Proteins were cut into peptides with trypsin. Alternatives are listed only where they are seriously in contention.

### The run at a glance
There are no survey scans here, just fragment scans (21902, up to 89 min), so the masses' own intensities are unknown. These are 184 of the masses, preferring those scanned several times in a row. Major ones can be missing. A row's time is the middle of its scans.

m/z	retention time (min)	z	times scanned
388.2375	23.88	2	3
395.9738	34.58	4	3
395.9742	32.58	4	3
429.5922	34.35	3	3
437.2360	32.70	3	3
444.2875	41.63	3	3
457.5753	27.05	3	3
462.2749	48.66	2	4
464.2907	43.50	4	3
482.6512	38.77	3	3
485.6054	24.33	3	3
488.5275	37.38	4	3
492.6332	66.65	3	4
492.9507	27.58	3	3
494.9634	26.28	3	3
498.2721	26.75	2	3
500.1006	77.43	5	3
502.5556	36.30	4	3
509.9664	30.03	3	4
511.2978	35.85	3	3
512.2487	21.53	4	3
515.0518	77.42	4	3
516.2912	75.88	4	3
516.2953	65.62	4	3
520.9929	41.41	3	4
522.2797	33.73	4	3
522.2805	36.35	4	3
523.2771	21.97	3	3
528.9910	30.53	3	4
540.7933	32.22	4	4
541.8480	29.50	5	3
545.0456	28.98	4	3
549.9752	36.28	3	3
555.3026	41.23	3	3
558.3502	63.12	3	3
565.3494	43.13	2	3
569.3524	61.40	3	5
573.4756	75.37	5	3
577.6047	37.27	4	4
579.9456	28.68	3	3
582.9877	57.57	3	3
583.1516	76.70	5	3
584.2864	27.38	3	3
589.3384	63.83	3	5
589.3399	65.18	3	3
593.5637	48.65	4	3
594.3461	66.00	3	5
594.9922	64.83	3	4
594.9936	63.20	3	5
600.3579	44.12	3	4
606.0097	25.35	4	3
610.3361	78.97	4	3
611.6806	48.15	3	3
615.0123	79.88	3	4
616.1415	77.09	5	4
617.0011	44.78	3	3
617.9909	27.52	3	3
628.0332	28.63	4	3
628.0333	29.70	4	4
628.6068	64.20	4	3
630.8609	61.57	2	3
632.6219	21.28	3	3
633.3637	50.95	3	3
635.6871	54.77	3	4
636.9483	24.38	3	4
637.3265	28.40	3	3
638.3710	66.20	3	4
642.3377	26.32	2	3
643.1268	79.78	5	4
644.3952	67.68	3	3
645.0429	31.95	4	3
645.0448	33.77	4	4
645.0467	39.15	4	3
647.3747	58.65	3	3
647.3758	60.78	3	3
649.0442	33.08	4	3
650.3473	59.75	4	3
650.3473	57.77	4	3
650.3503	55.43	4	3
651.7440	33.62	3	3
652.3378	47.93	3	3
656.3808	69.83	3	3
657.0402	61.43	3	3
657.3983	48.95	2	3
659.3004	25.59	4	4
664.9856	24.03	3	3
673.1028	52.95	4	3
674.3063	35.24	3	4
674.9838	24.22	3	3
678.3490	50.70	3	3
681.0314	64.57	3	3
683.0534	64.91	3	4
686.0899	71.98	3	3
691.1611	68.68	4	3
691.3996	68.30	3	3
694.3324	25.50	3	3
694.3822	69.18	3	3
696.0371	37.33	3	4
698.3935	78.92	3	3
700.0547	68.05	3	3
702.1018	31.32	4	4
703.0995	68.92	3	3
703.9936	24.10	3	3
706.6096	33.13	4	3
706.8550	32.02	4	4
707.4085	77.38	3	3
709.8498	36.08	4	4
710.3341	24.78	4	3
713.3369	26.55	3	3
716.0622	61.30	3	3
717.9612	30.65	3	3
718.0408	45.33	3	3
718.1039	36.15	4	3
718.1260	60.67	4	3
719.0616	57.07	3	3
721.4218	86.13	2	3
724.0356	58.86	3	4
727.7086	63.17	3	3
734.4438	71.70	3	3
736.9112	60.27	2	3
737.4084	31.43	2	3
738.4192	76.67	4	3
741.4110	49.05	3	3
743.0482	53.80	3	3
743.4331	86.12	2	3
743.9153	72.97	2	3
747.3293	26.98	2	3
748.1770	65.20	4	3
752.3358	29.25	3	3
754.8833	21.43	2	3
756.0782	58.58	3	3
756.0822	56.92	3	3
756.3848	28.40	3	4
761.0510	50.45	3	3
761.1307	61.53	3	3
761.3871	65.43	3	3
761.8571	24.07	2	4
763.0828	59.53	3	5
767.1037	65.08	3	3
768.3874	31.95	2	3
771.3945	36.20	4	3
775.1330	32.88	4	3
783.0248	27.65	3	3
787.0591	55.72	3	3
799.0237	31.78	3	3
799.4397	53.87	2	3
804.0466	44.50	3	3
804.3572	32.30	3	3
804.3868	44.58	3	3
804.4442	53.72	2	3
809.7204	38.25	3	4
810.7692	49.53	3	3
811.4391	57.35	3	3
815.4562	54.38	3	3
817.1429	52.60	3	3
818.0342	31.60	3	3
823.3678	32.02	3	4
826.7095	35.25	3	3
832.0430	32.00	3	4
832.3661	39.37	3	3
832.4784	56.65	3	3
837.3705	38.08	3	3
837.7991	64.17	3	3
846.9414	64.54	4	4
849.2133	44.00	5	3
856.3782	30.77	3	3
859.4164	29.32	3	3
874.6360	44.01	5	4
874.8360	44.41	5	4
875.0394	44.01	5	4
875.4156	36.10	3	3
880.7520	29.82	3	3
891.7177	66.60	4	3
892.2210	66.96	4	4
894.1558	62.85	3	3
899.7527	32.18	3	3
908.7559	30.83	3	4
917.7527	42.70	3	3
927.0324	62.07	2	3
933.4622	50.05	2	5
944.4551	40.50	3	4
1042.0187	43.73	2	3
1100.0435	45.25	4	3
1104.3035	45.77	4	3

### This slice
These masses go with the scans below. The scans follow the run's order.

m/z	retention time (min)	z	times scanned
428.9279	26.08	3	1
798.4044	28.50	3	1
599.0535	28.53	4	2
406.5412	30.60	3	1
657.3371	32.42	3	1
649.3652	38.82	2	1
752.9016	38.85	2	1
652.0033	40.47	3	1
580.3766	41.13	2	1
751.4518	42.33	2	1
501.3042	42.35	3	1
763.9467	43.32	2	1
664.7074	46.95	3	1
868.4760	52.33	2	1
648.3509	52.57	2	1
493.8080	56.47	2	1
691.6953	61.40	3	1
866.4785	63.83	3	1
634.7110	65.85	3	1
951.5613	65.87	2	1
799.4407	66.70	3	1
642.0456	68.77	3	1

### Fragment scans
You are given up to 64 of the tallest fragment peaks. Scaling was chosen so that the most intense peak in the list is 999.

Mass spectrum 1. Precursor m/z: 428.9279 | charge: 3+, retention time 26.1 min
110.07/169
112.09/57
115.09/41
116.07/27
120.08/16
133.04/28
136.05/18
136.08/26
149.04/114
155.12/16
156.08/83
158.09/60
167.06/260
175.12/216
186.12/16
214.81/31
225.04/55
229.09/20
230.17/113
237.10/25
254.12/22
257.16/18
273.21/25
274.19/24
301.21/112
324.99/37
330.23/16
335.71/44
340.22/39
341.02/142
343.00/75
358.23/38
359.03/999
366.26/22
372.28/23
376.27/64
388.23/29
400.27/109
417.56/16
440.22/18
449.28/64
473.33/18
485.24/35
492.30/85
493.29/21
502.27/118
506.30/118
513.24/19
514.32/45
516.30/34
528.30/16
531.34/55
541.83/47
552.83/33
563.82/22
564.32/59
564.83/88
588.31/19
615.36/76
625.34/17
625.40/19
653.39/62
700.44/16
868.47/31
Candidates, best first:
1. [TMT6plex]-AVNRINNVR	99%
Labelled peaks: 112.09 = imm. R-NH3, 158.09 = y1-NH3, 175.12 = y1, 230.17 = whole tag, 257.16 = y2-NH3, 273.21 = a1, 274.19 = y2, 301.21 = b1, 335.71 = b4++, 372.28 = a2, 388.23 = y3, 400.27 = b2, 449.28 = b6++, 485.24 = y4-NH3, 502.27 = y4, 506.30 = b7++, 514.32 = b3, 615.36 = y5, 653.39 = b4-NH3, 868.47 = y7-NH3

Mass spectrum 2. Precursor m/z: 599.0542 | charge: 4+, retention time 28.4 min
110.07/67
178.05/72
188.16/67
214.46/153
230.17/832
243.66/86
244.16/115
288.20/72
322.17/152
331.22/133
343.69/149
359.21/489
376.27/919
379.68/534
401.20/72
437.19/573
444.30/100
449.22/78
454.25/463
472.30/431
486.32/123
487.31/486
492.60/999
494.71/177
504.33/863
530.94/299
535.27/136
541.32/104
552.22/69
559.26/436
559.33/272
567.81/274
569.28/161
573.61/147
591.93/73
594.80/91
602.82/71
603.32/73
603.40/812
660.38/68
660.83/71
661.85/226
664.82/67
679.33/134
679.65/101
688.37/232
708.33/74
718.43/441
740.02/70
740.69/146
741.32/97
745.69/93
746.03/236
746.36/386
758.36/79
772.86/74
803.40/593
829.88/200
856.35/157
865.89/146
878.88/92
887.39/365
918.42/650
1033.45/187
Candidates, best first:
1. [TMT6plex]-EISEDDDRRSQDDVQK[TMT6plex]	99%
Labelled peaks: 230.17 = whole tag, 244.16 = y2-NH3++, 331.22 = a1, 359.21 = b1, 376.27 = y1, 444.30 = a2, 449.22 = b9+++, 454.25 = y9+++, 472.30 = b2, 486.32 = y2-H2O, 487.31 = y2-NH3, 492.60 = y10+++, 504.33 = y2, 530.94 = y11+++, 541.32 = b3-H2O, 559.26 = b12+++, 559.33 = b3, 569.28 = y12+++, 594.80 = parent-NH3++++, 603.40 = y3, 664.82 = b9-NH3++, 688.37 = b4, 708.33 = b10-NH3++, 718.43 = y4, 803.40 = b5, 829.88 = b12-NH3++, 887.39 = b13-NH3++, 918.42 = b6, 1033.45 = b7

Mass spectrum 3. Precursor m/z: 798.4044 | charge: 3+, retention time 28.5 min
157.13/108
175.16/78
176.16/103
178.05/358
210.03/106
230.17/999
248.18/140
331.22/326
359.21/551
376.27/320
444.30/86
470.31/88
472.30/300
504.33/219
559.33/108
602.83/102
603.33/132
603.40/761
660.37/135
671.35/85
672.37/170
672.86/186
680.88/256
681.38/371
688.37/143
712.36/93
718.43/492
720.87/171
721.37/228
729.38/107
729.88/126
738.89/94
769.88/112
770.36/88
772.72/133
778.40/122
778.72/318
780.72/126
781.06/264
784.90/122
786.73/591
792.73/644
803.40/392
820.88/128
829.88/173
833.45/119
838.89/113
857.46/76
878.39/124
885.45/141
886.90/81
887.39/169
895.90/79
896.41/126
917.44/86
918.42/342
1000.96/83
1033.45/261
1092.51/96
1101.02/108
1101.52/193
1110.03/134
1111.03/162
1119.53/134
Same neutral mass as scan 2, in a different charge state and at about the same time. Shared peaks include scan 2's b4, b5, b6, b7, y1, y2, y3 and y4.
Candidates, best first:
1. [TMT6plex]-EISEDDDRRSQDDVQK[TMT6plex]	99%
Labelled peaks: 230.17 = whole tag, 331.22 = a1, 359.21 = b1, 376.27 = y1, 444.30 = a2, 472.30 = b2, 504.33 = y2, 559.33 = b3, 602.83 = y8++, 603.33 = y8++ iso1, 603.40 = y3, 660.37 = a4, 672.37 = y9-NH3++, 672.86 = y9-NH3++ iso1, 680.88 = y9++, 681.38 = y9++ iso1, 688.37 = b4, 718.43 = y4, 729.38 = y10-H2O++, 729.88 = y10-NH3++, 792.73 = parent-NH3+++, 803.40 = b5, 829.88 = b12-NH3++, 833.45 = y5, 886.90 = b13-H2O++, 887.39 = b13-NH3++, 895.90 = b13++, 896.41 = b13++ iso1, 918.42 = b6, 1000.96 = b15-NH3++, 1033.45 = b7

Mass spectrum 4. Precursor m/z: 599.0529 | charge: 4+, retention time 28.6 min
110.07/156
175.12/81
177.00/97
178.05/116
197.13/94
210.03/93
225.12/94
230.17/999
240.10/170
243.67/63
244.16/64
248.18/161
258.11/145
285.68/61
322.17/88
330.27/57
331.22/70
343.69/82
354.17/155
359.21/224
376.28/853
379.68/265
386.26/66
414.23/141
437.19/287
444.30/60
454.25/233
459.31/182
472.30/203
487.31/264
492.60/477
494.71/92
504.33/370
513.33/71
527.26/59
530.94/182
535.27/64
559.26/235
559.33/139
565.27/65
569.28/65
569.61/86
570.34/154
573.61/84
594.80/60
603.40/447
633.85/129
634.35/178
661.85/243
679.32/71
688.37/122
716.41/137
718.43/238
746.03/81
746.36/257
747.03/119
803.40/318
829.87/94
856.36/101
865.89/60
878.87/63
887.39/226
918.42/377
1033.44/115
Same precursor as scan 2 and at about the same time. The peaks in common include scan 2's y1, y2, y3, y4, y9+++, y10+++, y11+++ and y12+++.
Candidates, best first:
1. [TMT6plex]-EISEDDDRRSQDDVQK[TMT6plex]	99%
Labelled peaks: 230.17 = whole tag, 244.16 = y2-NH3++, 331.22 = a1, 359.21 = b1, 376.28 = y1, 444.30 = a2, 454.25 = y9+++, 472.30 = b2, 487.31 = y2-NH3, 492.60 = y10+++, 504.33 = y2, 530.94 = y11+++, 559.26 = b12+++, 559.33 = b3, 569.28 = y12+++, 569.61 = y12+++ iso1, 594.80 = parent-NH3++++, 603.40 = y3, 688.37 = b4, 718.43 = y4, 803.40 = b5, 829.87 = b12-NH3++, 887.39 = b13-NH3++, 918.42 = b6, 1033.44 = b7

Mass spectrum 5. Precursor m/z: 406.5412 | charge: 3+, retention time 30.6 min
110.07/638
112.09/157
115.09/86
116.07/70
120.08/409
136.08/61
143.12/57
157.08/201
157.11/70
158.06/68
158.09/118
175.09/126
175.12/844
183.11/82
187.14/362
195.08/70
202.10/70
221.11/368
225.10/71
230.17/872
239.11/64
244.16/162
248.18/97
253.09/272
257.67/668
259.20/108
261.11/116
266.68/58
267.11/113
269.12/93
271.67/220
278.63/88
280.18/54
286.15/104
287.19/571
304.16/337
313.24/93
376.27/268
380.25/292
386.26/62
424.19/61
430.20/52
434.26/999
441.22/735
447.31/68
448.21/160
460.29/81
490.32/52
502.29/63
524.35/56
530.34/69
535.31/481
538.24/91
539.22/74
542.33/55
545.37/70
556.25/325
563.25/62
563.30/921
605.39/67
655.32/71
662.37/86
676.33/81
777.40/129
Candidates, best first:
1. [TMT6plex]-GFEVDHER	99%
Labelled peaks: 110.07 = imm. H, 112.09 = imm. R-NH3, 120.08 = imm. F, 157.11 = y1-H2O, 158.09 = y1-NH3, 175.12 = y1, 221.11 = y3++, 225.10 = DH-CO internal, 230.17 = whole tag, 239.11 = HE-CO internal, 253.09 = DH internal, 259.20 = a1, 267.11 = HE internal, 278.63 = y4++, 286.15 = y2-H2O, 287.19 = b1, 304.16 = y2, 424.19 = y3-NH3, 434.26 = b2, 441.22 = y3, 535.31 = a3, 538.24 = y4-H2O, 539.22 = y4-NH3, 556.25 = y4, 563.30 = b3, 655.32 = y5, 662.37 = b4, 777.40 = b5

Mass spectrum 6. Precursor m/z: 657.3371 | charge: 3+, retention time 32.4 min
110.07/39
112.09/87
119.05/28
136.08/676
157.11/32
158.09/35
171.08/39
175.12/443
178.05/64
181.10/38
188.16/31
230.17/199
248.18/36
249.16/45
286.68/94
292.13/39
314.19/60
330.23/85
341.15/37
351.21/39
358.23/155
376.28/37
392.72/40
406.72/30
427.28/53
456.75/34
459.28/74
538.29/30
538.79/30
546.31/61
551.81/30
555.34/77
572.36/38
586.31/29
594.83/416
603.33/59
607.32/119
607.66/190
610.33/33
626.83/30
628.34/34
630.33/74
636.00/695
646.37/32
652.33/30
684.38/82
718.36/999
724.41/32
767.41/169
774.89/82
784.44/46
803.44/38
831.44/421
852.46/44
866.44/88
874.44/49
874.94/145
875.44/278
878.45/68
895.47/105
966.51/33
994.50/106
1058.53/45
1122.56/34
Candidates, best first:
1. [TMT6plex]-QTSGDLYQM[Oxidation]EQIRR	99%
Labelled peaks: 112.09 = imm. R-NH3, 136.08 = imm. Y, 157.11 = y1-H2O, 158.09 = y1-NH3, 175.12 = y1, 230.17 = whole tag, 286.68 = y4++, 292.13 = YQ internal, 314.19 = y2-NH3, 330.23 = a1, 351.21 = y5++, 358.23 = b1, 427.28 = y3-NH3, 459.28 = b2, 546.31 = b3, 555.34 = y4-NH3, 572.36 = y4, 594.83 = y9-CH4SO++, 603.33 = b4, 626.83 = y9++, 636.00 = parent-CH4SO+++, 684.38 = y5-NH3, 718.36 = b5, 784.44 = y6-CH4SO, 803.44 = a6, 831.44 = b6, 966.51 = a7, 994.50 = b7, 1122.56 = b8

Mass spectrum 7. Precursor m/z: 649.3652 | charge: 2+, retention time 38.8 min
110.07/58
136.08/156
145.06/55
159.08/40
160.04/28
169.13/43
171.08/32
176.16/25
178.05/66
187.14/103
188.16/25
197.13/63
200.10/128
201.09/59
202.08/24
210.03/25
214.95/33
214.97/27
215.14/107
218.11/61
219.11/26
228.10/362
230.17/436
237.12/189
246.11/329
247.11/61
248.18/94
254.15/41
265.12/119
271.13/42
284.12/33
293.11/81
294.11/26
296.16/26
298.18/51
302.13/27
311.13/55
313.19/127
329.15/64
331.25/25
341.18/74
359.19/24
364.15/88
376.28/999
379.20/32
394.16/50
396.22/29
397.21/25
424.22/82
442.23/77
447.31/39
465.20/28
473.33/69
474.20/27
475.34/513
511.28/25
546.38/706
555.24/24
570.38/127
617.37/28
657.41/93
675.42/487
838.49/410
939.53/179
Candidates, best first:
1. SGTLTYEAVK[TMT6plex]	99%
Labelled peaks: 136.08 = imm. Y, 145.06 = b2, 159.08 = GT internal, 187.14 = TL-CO internal, 197.13 = TL-H2O internal, 201.09 = EA internal, 215.14 = TL internal, 218.11 = a3, 228.10 = b3-H2O, 230.17 = whole tag, 237.12 = TY-CO internal, 246.11 = b3, 247.11 = TY-H2O internal, 265.12 = TY internal, 293.11 = YE internal, 341.18 = b4-H2O, 359.19 = b4, 364.15 = YEA internal, 376.28 = y1, 394.16 = TYE internal, 442.23 = b5-H2O, 465.20 = TYEA internal, 475.34 = y2, 546.38 = y3, 657.41 = y4-H2O, 675.42 = y4, 838.49 = y5, 939.53 = y6

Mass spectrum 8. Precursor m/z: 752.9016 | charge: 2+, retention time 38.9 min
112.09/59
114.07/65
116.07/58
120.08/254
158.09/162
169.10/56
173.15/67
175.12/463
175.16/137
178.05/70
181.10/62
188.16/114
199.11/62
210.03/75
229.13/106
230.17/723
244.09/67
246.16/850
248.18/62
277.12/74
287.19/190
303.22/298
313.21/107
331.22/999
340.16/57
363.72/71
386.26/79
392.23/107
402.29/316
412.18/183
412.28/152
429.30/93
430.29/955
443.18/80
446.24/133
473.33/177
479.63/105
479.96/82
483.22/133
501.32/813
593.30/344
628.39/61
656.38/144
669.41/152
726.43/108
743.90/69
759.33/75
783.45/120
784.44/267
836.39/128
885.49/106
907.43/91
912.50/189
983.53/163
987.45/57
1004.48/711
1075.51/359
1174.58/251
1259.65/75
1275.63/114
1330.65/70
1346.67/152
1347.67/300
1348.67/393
Candidates, best first:
1. [TMT6plex]-TVAPAGGEAFEAR	99%
Labelled peaks: 112.09 = imm. R-NH3, 120.08 = imm. F, 158.09 = y1-NH3, 169.10 = AP internal, 175.12 = y1, 229.13 = y2-NH3, 230.17 = whole tag, 244.09 = GGE internal, 246.16 = y2, 277.12 = FE internal, 303.22 = a1, 331.22 = b1, 402.29 = a2, 412.18 = PAGGE internal, 412.28 = b2-H2O, 430.29 = b2, 473.33 = a3, 483.22 = PAGGEA internal, 501.32 = b3, 593.30 = y5, 669.41 = b5, 726.43 = b6, 743.90 = parent-H2O++, 783.45 = b7, 836.39 = y8, 907.43 = y9, 912.50 = b8, 983.53 = b9, 987.45 = y10-NH3, 1004.48 = y10, 1075.51 = y11, 1174.58 = y12, 1259.65 = b11

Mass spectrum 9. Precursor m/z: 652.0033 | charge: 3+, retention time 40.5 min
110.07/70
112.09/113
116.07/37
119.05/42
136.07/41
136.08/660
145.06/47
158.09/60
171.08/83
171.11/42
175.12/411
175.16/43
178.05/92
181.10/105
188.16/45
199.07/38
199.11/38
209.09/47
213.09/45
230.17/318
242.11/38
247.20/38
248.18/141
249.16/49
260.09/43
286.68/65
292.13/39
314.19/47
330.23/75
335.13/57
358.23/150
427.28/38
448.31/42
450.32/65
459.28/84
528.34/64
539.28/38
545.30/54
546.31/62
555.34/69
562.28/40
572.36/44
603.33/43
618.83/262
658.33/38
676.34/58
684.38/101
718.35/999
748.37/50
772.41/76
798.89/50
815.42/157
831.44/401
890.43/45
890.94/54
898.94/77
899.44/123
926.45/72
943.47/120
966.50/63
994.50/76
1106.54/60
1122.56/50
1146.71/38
Against scan 6, this peptide measures about 16.00 Da lighter. Shared peaks include scan 6's b4, b5, b6, b7, b8, y1, y4 and y4++. Moved by the same mass, divided by the ion's charge: scan 6's y9++ to 618.83.
Candidates, best first:
1. [TMT6plex]-QTSGDLYQMEQIRR	99%
Labelled peaks: 112.09 = imm. R-NH3, 136.08 = imm. Y, 145.06 = SG internal, 158.09 = y1-NH3, 175.12 = y1, 230.17 = whole tag, 260.09 = SGD internal, 286.68 = y4++, 292.13 = YQ internal, 314.19 = y2-NH3, 330.23 = a1, 358.23 = b1, 427.28 = y3-NH3, 459.28 = b2, 546.31 = b3, 555.34 = y4-NH3, 562.28 = y8++, 572.36 = y4, 603.33 = b4, 618.83 = y9++, 676.34 = y10++, 684.38 = y5-NH3, 718.35 = b5, 748.37 = y12++, 798.89 = y13++, 815.42 = y6-NH3, 831.44 = b6, 943.47 = y7-NH3, 966.50 = a7, 994.50 = b7, 1106.54 = y8-NH3, 1122.56 = b8

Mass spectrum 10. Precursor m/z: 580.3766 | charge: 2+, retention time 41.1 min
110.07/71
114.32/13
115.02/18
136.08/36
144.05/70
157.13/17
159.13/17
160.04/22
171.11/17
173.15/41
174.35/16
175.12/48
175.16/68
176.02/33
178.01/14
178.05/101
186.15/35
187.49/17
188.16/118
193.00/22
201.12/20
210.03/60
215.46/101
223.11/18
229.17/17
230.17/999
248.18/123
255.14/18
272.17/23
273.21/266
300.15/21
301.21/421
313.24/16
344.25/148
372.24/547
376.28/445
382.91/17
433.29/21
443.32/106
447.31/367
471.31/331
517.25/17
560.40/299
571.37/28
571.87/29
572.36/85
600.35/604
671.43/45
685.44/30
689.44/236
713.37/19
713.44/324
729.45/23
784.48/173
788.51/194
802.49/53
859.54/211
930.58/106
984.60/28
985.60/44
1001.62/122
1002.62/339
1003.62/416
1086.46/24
Candidates, best first:
1. [TMT6plex]-AAVELAK[TMT6plex]	99%
Labelled peaks: 171.11 = AV internal, 230.17 = whole tag, 273.21 = a1, 300.15 = AVE internal, 301.21 = b1, 344.25 = a2, 372.24 = b2, 376.28 = y1, 443.32 = a3, 447.31 = y2, 471.31 = b3, 560.40 = y3, 571.37 = parent-H2O++, 571.87 = parent-H2O++ iso1, 572.36 = a4, 600.35 = b4, 671.43 = y4-H2O, 685.44 = a5, 689.44 = y4, 713.44 = b5, 784.48 = b6, 788.51 = y5, 859.54 = y6

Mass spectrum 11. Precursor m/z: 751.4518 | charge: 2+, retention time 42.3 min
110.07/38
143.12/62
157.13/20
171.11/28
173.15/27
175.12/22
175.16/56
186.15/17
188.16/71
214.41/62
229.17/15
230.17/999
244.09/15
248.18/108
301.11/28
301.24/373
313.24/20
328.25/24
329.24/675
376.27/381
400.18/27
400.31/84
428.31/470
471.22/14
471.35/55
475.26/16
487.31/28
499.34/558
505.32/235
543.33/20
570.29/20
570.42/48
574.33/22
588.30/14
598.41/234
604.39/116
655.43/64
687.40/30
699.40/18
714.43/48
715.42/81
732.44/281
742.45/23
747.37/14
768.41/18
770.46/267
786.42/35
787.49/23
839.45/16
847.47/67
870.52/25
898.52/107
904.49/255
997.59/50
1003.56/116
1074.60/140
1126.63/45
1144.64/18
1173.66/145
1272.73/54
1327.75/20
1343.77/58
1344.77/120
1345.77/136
Candidates, best first:
1. [TMT6plex]-VVAVGDQVEK[TMT6plex]	99%
Labelled peaks: 143.12 = VA-CO internal, 171.11 = VA internal, 230.17 = whole tag, 244.09 = DQ internal, 301.11 = GDQ internal, 301.24 = a1, 329.24 = b1, 376.27 = y1, 400.18 = VGDQ internal, 400.31 = a2, 428.31 = b2, 471.35 = a3, 487.31 = y2-H2O, 499.34 = b3, 505.32 = y2, 570.42 = a4, 598.41 = b4, 604.39 = y3, 655.43 = b5, 714.43 = y4-H2O, 715.42 = y4-NH3, 732.44 = y4, 742.45 = parent-H2O++, 770.46 = b6, 847.47 = y5, 870.52 = a7, 898.52 = b7, 904.49 = y6, 997.59 = b8, 1003.56 = y7, 1074.60 = y8, 1126.63 = b9, 1173.66 = y9

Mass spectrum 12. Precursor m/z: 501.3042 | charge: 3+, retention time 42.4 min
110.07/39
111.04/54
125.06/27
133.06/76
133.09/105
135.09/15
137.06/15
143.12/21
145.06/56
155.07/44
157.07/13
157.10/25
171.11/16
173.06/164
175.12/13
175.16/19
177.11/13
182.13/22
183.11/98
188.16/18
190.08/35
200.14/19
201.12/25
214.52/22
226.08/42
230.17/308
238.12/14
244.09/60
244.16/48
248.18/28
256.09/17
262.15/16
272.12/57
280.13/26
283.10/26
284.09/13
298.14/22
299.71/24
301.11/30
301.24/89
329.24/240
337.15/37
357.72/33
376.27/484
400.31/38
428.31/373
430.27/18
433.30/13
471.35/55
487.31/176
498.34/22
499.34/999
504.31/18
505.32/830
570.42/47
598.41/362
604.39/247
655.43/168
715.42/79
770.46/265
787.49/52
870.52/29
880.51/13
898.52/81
Same neutral mass as scan 11, in a different charge state and at about the same time. Recurring here: scan 11's b3, b4, b5, b6, b7, y1, y2 and y3.
Candidates, best first:
1. [TMT6plex]-VVAVGDQVEK[TMT6plex]	99%
Labelled peaks: 143.12 = VA-CO internal, 145.06 = GD-CO internal, 157.10 = VG internal, 171.11 = VA internal, 173.06 = GD internal, 230.17 = whole tag, 244.09 = DQ internal, 244.16 = y2-H2O++, 272.12 = VGD internal, 301.11 = GDQ internal, 301.24 = a1, 329.24 = b1, 357.72 = y4-H2O++, 376.27 = y1, 400.31 = a2, 428.31 = b2, 471.35 = a3, 487.31 = y2-H2O, 499.34 = b3, 505.32 = y2, 570.42 = a4, 598.41 = b4, 604.39 = y3, 655.43 = b5, 715.42 = y4-NH3, 770.46 = b6, 870.52 = a7, 880.51 = b7-H2O, 898.52 = b7

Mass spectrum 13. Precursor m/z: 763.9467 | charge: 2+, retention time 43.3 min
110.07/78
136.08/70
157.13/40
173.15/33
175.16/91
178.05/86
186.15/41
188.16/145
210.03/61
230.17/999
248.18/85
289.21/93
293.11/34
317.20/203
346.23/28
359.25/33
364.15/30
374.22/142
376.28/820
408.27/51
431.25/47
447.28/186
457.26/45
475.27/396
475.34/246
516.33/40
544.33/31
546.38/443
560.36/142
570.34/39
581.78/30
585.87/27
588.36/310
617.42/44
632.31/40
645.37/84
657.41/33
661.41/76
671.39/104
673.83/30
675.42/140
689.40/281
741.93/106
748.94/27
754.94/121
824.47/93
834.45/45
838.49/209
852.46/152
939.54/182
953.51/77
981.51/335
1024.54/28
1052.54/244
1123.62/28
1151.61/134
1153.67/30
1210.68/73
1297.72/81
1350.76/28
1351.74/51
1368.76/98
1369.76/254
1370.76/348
Compared with scan 7, the neutral mass is about 229.16 Da heavier. Shared peaks include that scan's y1, y2, y3, y4, y5 and y6. Shifted by that mass: scan 7's b2 to 374.22, b3 to 475.27, b4 to 588.36.
Candidates, best first:
1. [TMT6plex]-SGTLTYEAVK[TMT6plex]	99%
Labelled peaks: 136.08 = imm. Y, 230.17 = whole tag, 289.21 = a1, 293.11 = YE internal, 317.20 = b1, 346.23 = a2, 359.25 = y1-NH3, 364.15 = YEA internal, 374.22 = b2, 376.28 = y1, 447.28 = a3, 457.26 = b3-H2O, 475.27 = b3, 475.34 = y2, 546.38 = y3, 560.36 = a4, 570.34 = b4-H2O, 588.36 = b4, 657.41 = y4-H2O, 661.41 = a5, 671.39 = b5-H2O, 675.42 = y4, 689.40 = b5, 754.94 = parent-H2O++, 824.47 = a6, 834.45 = b6-H2O, 838.49 = y5, 852.46 = b6, 939.54 = y6, 953.51 = a7, 981.51 = b7, 1024.54 = a8, 1052.54 = b8, 1123.62 = a9, 1151.61 = b9, 1153.67 = y8, 1210.68 = y9

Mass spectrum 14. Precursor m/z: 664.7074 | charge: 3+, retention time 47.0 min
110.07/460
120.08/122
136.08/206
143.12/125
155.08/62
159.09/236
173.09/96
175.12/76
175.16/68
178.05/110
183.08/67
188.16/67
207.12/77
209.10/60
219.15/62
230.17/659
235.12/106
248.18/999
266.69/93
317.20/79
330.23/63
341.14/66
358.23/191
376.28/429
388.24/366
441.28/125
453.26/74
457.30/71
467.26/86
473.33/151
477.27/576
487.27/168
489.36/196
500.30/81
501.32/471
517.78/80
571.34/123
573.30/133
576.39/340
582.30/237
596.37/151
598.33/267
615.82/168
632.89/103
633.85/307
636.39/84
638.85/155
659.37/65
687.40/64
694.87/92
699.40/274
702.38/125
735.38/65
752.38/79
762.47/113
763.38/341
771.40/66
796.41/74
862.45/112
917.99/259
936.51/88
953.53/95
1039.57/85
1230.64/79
Candidates, best first:
1. [TMT6plex]-QVRPGADYNWSLK[TMT6plex]	99%
Labelled peaks: 136.08 = imm. Y, 159.09 = imm. W, 230.17 = whole tag, 330.23 = a1, 341.14 = PGAD internal, 358.23 = b1, 376.28 = y1, 457.30 = b2, 477.27 = b7++, 489.36 = y2, 576.39 = y3, 596.37 = b3-NH3, 615.82 = b9++, 752.38 = b11++, 762.47 = y4, 936.51 = b7-NH3, 953.53 = b7, 1039.57 = y6, 1230.64 = b9

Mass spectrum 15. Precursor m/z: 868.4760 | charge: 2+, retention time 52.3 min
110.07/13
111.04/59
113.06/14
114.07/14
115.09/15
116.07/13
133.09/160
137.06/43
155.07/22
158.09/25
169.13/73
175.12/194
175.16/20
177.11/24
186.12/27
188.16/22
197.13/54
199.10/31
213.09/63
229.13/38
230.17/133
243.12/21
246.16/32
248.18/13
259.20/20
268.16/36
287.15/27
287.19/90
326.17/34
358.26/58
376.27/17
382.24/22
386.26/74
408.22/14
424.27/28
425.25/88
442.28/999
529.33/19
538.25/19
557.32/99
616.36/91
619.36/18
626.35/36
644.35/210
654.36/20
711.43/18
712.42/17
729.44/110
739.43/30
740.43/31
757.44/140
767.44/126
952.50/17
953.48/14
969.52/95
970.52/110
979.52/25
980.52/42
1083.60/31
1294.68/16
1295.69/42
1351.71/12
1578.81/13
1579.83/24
Candidates, best first:
1. [TMT6plex]-GVGNSIPDIPDPVAR	90%
Labelled peaks: 158.09 = y1-NH3, 169.13 = PV-CO internal, 175.12 = y1, 197.13 = PV internal, 213.09 = PD internal, 229.13 = y2-NH3, 230.17 = whole tag, 246.16 = y2, 259.20 = a1, 268.16 = PVA internal, 287.19 = b1, 326.17 = IPD internal, 358.26 = a2, 386.26 = b2, 424.27 = y4-H2O, 425.25 = y4-NH3, 442.28 = y4, 529.33 = a4, 538.25 = PDIPD internal, 557.32 = b4, 616.36 = a5, 626.35 = b5-H2O, 644.35 = b5, 654.36 = y6, 729.44 = a6, 739.43 = b6-H2O, 757.44 = b6, 767.44 = y7, 952.50 = b8-NH3, 969.52 = b8, 970.52 = b8 iso1, 979.52 = y9, 1294.68 = b11

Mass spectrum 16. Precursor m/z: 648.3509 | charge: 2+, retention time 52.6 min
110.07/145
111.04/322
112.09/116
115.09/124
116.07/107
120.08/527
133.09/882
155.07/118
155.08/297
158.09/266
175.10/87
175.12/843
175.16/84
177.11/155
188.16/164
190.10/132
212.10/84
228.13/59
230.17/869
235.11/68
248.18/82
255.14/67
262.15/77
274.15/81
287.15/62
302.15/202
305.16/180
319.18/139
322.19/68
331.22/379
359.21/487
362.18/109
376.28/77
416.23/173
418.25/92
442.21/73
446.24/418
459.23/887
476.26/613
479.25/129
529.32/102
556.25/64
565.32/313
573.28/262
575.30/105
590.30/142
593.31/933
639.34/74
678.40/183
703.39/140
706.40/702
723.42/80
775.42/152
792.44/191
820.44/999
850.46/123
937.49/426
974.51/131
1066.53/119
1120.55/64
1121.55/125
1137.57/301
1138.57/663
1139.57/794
Candidates, best first:
1. [TMT6plex]-ESFLNPGFR	99%
Labelled peaks: 112.09 = imm. R-NH3, 120.08 = imm. F, 155.08 = PG internal, 158.09 = y1-NH3, 175.12 = y1, 212.10 = NP internal, 228.13 = LN internal, 230.17 = whole tag, 235.11 = SF internal, 302.15 = PGF internal, 305.16 = y2-NH3, 322.19 = y2, 331.22 = a1, 359.21 = b1, 362.18 = y3-NH3, 418.25 = a2, 446.24 = b2, 459.23 = y4-NH3, 476.26 = y4, 565.32 = a3, 573.28 = y5-NH3, 575.30 = b3-H2O, 590.30 = y5, 593.31 = b3, 639.34 = parent-H2O++, 678.40 = a4, 703.39 = y6, 706.40 = b4, 792.44 = a5, 820.44 = b5, 850.46 = y7, 937.49 = y8, 974.51 = b7

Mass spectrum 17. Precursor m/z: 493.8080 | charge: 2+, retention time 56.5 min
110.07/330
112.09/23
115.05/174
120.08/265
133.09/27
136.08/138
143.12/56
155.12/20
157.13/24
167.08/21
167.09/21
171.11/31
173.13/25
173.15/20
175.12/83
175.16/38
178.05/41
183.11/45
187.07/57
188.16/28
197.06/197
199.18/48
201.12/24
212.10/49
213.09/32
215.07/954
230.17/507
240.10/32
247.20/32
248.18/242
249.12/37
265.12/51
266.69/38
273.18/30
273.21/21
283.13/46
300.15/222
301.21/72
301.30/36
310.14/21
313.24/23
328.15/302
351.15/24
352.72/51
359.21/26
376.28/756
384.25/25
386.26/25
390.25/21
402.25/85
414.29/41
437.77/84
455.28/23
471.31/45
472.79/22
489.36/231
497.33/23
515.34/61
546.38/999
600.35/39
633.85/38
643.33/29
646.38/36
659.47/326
Candidates, best first: no confident match

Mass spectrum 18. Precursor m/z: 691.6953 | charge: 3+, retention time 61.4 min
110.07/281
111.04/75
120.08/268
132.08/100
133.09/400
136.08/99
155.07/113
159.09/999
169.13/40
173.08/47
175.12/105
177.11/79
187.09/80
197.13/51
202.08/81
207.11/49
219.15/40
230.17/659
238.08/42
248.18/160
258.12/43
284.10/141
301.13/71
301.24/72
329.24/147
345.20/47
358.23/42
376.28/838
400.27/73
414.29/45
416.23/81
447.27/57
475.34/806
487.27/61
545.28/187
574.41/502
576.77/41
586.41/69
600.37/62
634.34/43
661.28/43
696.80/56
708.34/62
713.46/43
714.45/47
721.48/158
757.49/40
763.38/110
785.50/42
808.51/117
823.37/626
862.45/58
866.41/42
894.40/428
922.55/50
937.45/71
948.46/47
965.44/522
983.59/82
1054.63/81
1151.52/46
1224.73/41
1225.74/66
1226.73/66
Candidates, best first:
1. [TMT6plex]-GEEYDAAWNSFVVK[TMT6plex]	99%
Labelled peaks: 120.08 = imm. F, 136.08 = imm. Y, 159.09 = imm. W, 202.08 = NS internal, 230.17 = whole tag, 258.12 = AW internal, 301.13 = WN internal, 376.28 = y1, 416.23 = b2, 475.34 = y2, 545.28 = b3, 574.41 = y3, 708.34 = b4, 721.48 = y4, 808.51 = y5, 823.37 = b5, 866.41 = a6, 894.40 = b6, 922.55 = y6, 937.45 = a7, 965.44 = b7, 1151.52 = b8

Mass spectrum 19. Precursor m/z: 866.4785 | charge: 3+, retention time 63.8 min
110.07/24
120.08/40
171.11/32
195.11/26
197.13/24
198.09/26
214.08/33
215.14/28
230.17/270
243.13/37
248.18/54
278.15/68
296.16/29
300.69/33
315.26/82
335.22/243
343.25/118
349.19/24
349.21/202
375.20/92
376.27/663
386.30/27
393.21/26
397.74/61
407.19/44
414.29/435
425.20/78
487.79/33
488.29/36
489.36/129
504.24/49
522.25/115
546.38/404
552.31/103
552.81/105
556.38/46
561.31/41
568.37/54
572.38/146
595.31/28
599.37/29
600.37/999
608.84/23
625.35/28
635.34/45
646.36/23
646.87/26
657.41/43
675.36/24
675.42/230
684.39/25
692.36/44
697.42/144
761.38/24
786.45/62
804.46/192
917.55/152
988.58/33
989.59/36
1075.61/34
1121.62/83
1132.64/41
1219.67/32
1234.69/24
Candidates, best first:
1. [TMT6plex]-IAWPPPTELGSSGSALEEGIK[TMT6plex]	99%
Labelled peaks: 171.11 = LG internal, 195.11 = PP internal, 215.14 = EL-CO internal, 230.17 = whole tag, 243.13 = EL internal, 278.15 = PPT-H2O internal, 296.16 = PPT internal, 315.26 = a1, 343.25 = b1, 376.27 = y1, 386.30 = a2, 393.21 = PPPT internal, 414.29 = b2, 425.20 = PPTE internal, 489.36 = y2, 522.25 = PPPTE internal, 546.38 = y3, 572.38 = a3, 595.31 = PPTELG internal, 600.37 = b3, 635.34 = PPPTEL internal, 657.41 = y4-H2O, 675.42 = y4, 697.42 = b4, 786.45 = y5-H2O, 804.46 = y5, 917.55 = y6, 988.58 = y7, 989.59 = y7 iso1, 1075.61 = y8, 1121.62 = b8, 1132.64 = y9, 1219.67 = y10, 1234.69 = b9

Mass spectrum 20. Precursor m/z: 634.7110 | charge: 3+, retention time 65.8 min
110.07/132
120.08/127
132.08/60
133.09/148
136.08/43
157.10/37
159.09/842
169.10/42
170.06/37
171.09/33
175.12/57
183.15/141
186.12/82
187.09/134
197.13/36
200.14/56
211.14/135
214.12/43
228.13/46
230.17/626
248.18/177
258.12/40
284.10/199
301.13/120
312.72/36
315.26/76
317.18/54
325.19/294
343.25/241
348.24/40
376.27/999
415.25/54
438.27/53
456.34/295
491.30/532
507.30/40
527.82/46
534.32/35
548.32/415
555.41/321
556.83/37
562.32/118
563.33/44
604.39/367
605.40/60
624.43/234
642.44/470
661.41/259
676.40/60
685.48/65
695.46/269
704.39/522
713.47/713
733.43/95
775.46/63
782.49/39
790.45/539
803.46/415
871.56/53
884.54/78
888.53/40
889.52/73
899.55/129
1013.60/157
Candidates, best first:
1. [TMT6plex]-IIVSAWNVGELDK[TMT6plex]	99%
Labelled peaks: 157.10 = VG internal, 159.09 = imm. W, 186.12 = NV-CO internal, 214.12 = NV internal, 230.17 = whole tag, 258.12 = AW internal, 301.13 = WN internal, 315.26 = a1, 343.25 = b1, 376.27 = y1, 456.34 = b2, 491.30 = y2, 555.41 = b3, 604.39 = y3, 624.43 = b4-H2O, 642.44 = b4, 685.48 = a5, 695.46 = b5-H2O, 713.47 = b5, 733.43 = y4, 790.45 = y5, 871.56 = a6, 889.52 = y6, 899.55 = b6, 1013.60 = b7

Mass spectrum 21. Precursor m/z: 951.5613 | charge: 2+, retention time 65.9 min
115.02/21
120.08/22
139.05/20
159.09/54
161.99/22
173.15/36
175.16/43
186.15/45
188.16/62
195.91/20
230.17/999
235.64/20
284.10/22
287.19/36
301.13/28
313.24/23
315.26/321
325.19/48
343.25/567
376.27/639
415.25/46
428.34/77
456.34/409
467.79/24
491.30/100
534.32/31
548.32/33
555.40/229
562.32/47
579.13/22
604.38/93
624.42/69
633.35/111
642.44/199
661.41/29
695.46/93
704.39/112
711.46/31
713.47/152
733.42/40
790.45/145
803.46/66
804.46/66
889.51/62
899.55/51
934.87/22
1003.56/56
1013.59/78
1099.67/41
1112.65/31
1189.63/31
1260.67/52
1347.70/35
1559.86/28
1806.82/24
The same neutral mass as scan 20, in a different charge state and at about the same time. Recurring here: that scan's b6, b7, y1, y2, y3, y4, y5 and y6.
Candidates, best first:
1. [TMT6plex]-IIVSAWNVGELDK[TMT6plex]	99%
Labelled peaks: 159.09 = imm. W, 230.17 = whole tag, 301.13 = WN internal, 315.26 = a1, 343.25 = b1, 376.27 = y1, 428.34 = a2, 456.34 = b2, 491.30 = y2, 555.40 = b3, 604.38 = y3, 624.42 = b4-H2O, 642.44 = b4, 695.46 = b5-H2O, 713.47 = b5, 733.42 = y4, 790.45 = y5, 889.51 = y6, 899.55 = b6, 1003.56 = y7, 1013.59 = b7, 1112.65 = b8, 1189.63 = y8, 1260.67 = y9, 1347.70 = y10, 1559.86 = y12

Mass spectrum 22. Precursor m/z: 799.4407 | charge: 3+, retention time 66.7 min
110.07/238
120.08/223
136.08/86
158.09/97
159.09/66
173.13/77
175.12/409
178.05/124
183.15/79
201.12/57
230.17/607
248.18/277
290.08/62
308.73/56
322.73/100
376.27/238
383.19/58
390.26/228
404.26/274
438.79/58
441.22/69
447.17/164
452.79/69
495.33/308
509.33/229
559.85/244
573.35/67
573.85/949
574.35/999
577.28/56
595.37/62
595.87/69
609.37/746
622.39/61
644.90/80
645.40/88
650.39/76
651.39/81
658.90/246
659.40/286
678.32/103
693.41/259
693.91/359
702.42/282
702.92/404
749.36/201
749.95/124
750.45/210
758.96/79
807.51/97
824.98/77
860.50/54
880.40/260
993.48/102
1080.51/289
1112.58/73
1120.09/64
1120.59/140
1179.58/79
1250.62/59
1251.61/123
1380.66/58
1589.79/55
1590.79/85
Candidates, best first:
1. [TMT6plex]-GK[TMT6plex]YPLEAVSIMATIC[Carbamidomethyl]ER	99%
Labelled peaks: 136.08 = imm. Y, 158.09 = y1-NH3, 173.13 = SI-CO internal, 175.12 = y1, 201.12 = SI internal, 230.17 = whole tag, 290.08 = C[Carbamidomethyl]E internal, 322.73 = b2++, 404.26 = b3++, 447.17 = y3-NH3, 452.79 = b4++, 509.33 = b5++, 573.85 = b6++, 574.35 = b6++ iso1, 577.28 = y4, 609.37 = b7++, 650.39 = b8-NH3++, 658.90 = b8++, 659.40 = b8++ iso1, 678.32 = y5, 693.41 = b9-H2O++, 693.91 = b9-H2O++ iso1, 702.42 = b9++, 702.92 = b9++ iso1, 749.36 = y6, 749.95 = b10-H2O++, 750.45 = b10-H2O++ iso1, 758.96 = b10++, 807.51 = b3, 880.40 = y7, 993.48 = y8, 1080.51 = y9, 1179.58 = y10, 1250.62 = y11, 1589.79 = y14, 1590.79 = y14 iso1

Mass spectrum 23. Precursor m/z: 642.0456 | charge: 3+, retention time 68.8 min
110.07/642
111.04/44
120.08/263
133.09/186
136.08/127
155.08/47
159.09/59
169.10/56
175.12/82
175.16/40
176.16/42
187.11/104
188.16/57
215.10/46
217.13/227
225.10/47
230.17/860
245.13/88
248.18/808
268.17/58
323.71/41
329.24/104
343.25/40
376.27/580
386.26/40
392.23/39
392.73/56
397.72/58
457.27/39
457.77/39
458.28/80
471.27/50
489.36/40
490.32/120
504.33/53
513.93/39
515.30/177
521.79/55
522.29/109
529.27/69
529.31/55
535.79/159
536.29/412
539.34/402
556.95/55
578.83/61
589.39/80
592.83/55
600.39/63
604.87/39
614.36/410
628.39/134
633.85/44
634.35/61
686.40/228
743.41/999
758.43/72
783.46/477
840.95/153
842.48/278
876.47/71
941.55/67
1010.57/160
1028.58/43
Candidates, best first:
1. [TMT6plex]-VEGIDVVSLPFYK[TMT6plex]	99%
Labelled peaks: 120.08 = imm. F, 136.08 = imm. Y, 169.10 = VS-H2O internal, 187.11 = VS internal, 215.10 = DV internal, 217.13 = PF-CO internal, 230.17 = whole tag, 245.13 = PF internal, 329.24 = b1, 376.27 = y1, 392.23 = y4++, 458.28 = b2, 515.30 = b3, 539.34 = y2, 600.39 = a4, 628.39 = b4, 686.40 = y3, 743.41 = b5, 783.46 = y4, 842.48 = b6, 941.55 = b7, 1010.57 = b8-H2O, 1028.58 = b8

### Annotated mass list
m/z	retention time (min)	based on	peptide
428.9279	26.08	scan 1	[TMT6plex]-AVNRINNVR
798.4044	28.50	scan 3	[TMT6plex]-EISEDDDRRSQDDVQK[TMT6plex]
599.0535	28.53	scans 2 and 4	[TMT6plex]-EISEDDDRRSQDDVQK[TMT6plex]
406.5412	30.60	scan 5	[TMT6plex]-GFEVDHER
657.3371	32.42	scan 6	[TMT6plex]-QTSGDLYQM[Oxidation]EQIRR
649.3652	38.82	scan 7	SGTLTYEAVK[TMT6plex]
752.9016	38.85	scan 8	[TMT6plex]-TVAPAGGEAFEAR
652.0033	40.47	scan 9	[TMT6plex]-QTSGDLYQMEQIRR
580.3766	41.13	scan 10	[TMT6plex]-AAVELAK[TMT6plex]
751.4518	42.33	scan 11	[TMT6plex]-VVAVGDQVEK[TMT6plex]
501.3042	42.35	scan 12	[TMT6plex]-VVAVGDQVEK[TMT6plex]
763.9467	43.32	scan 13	[TMT6plex]-SGTLTYEAVK[TMT6plex]
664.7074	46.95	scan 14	[TMT6plex]-QVRPGADYNWSLK[TMT6plex]
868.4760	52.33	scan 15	[TMT6plex]-GVGNSIPDIPDPVAR
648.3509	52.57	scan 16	[TMT6plex]-ESFLNPGFR
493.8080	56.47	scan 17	not assigned
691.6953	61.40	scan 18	[TMT6plex]-GEEYDAAWNSFVVK[TMT6plex]
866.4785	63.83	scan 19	[TMT6plex]-IAWPPPTELGSSGSALEEGIK[TMT6plex]
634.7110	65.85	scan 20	[TMT6plex]-IIVSAWNVGELDK[TMT6plex]
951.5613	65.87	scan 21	[TMT6plex]-IIVSAWNVGELDK[TMT6plex]
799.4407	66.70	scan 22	[TMT6plex]-GK[TMT6plex]YPLEAVSIMATIC[Carbamidomethyl]ER
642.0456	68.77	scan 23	[TMT6plex]-VEGIDVVSLPFYK[TMT6plex]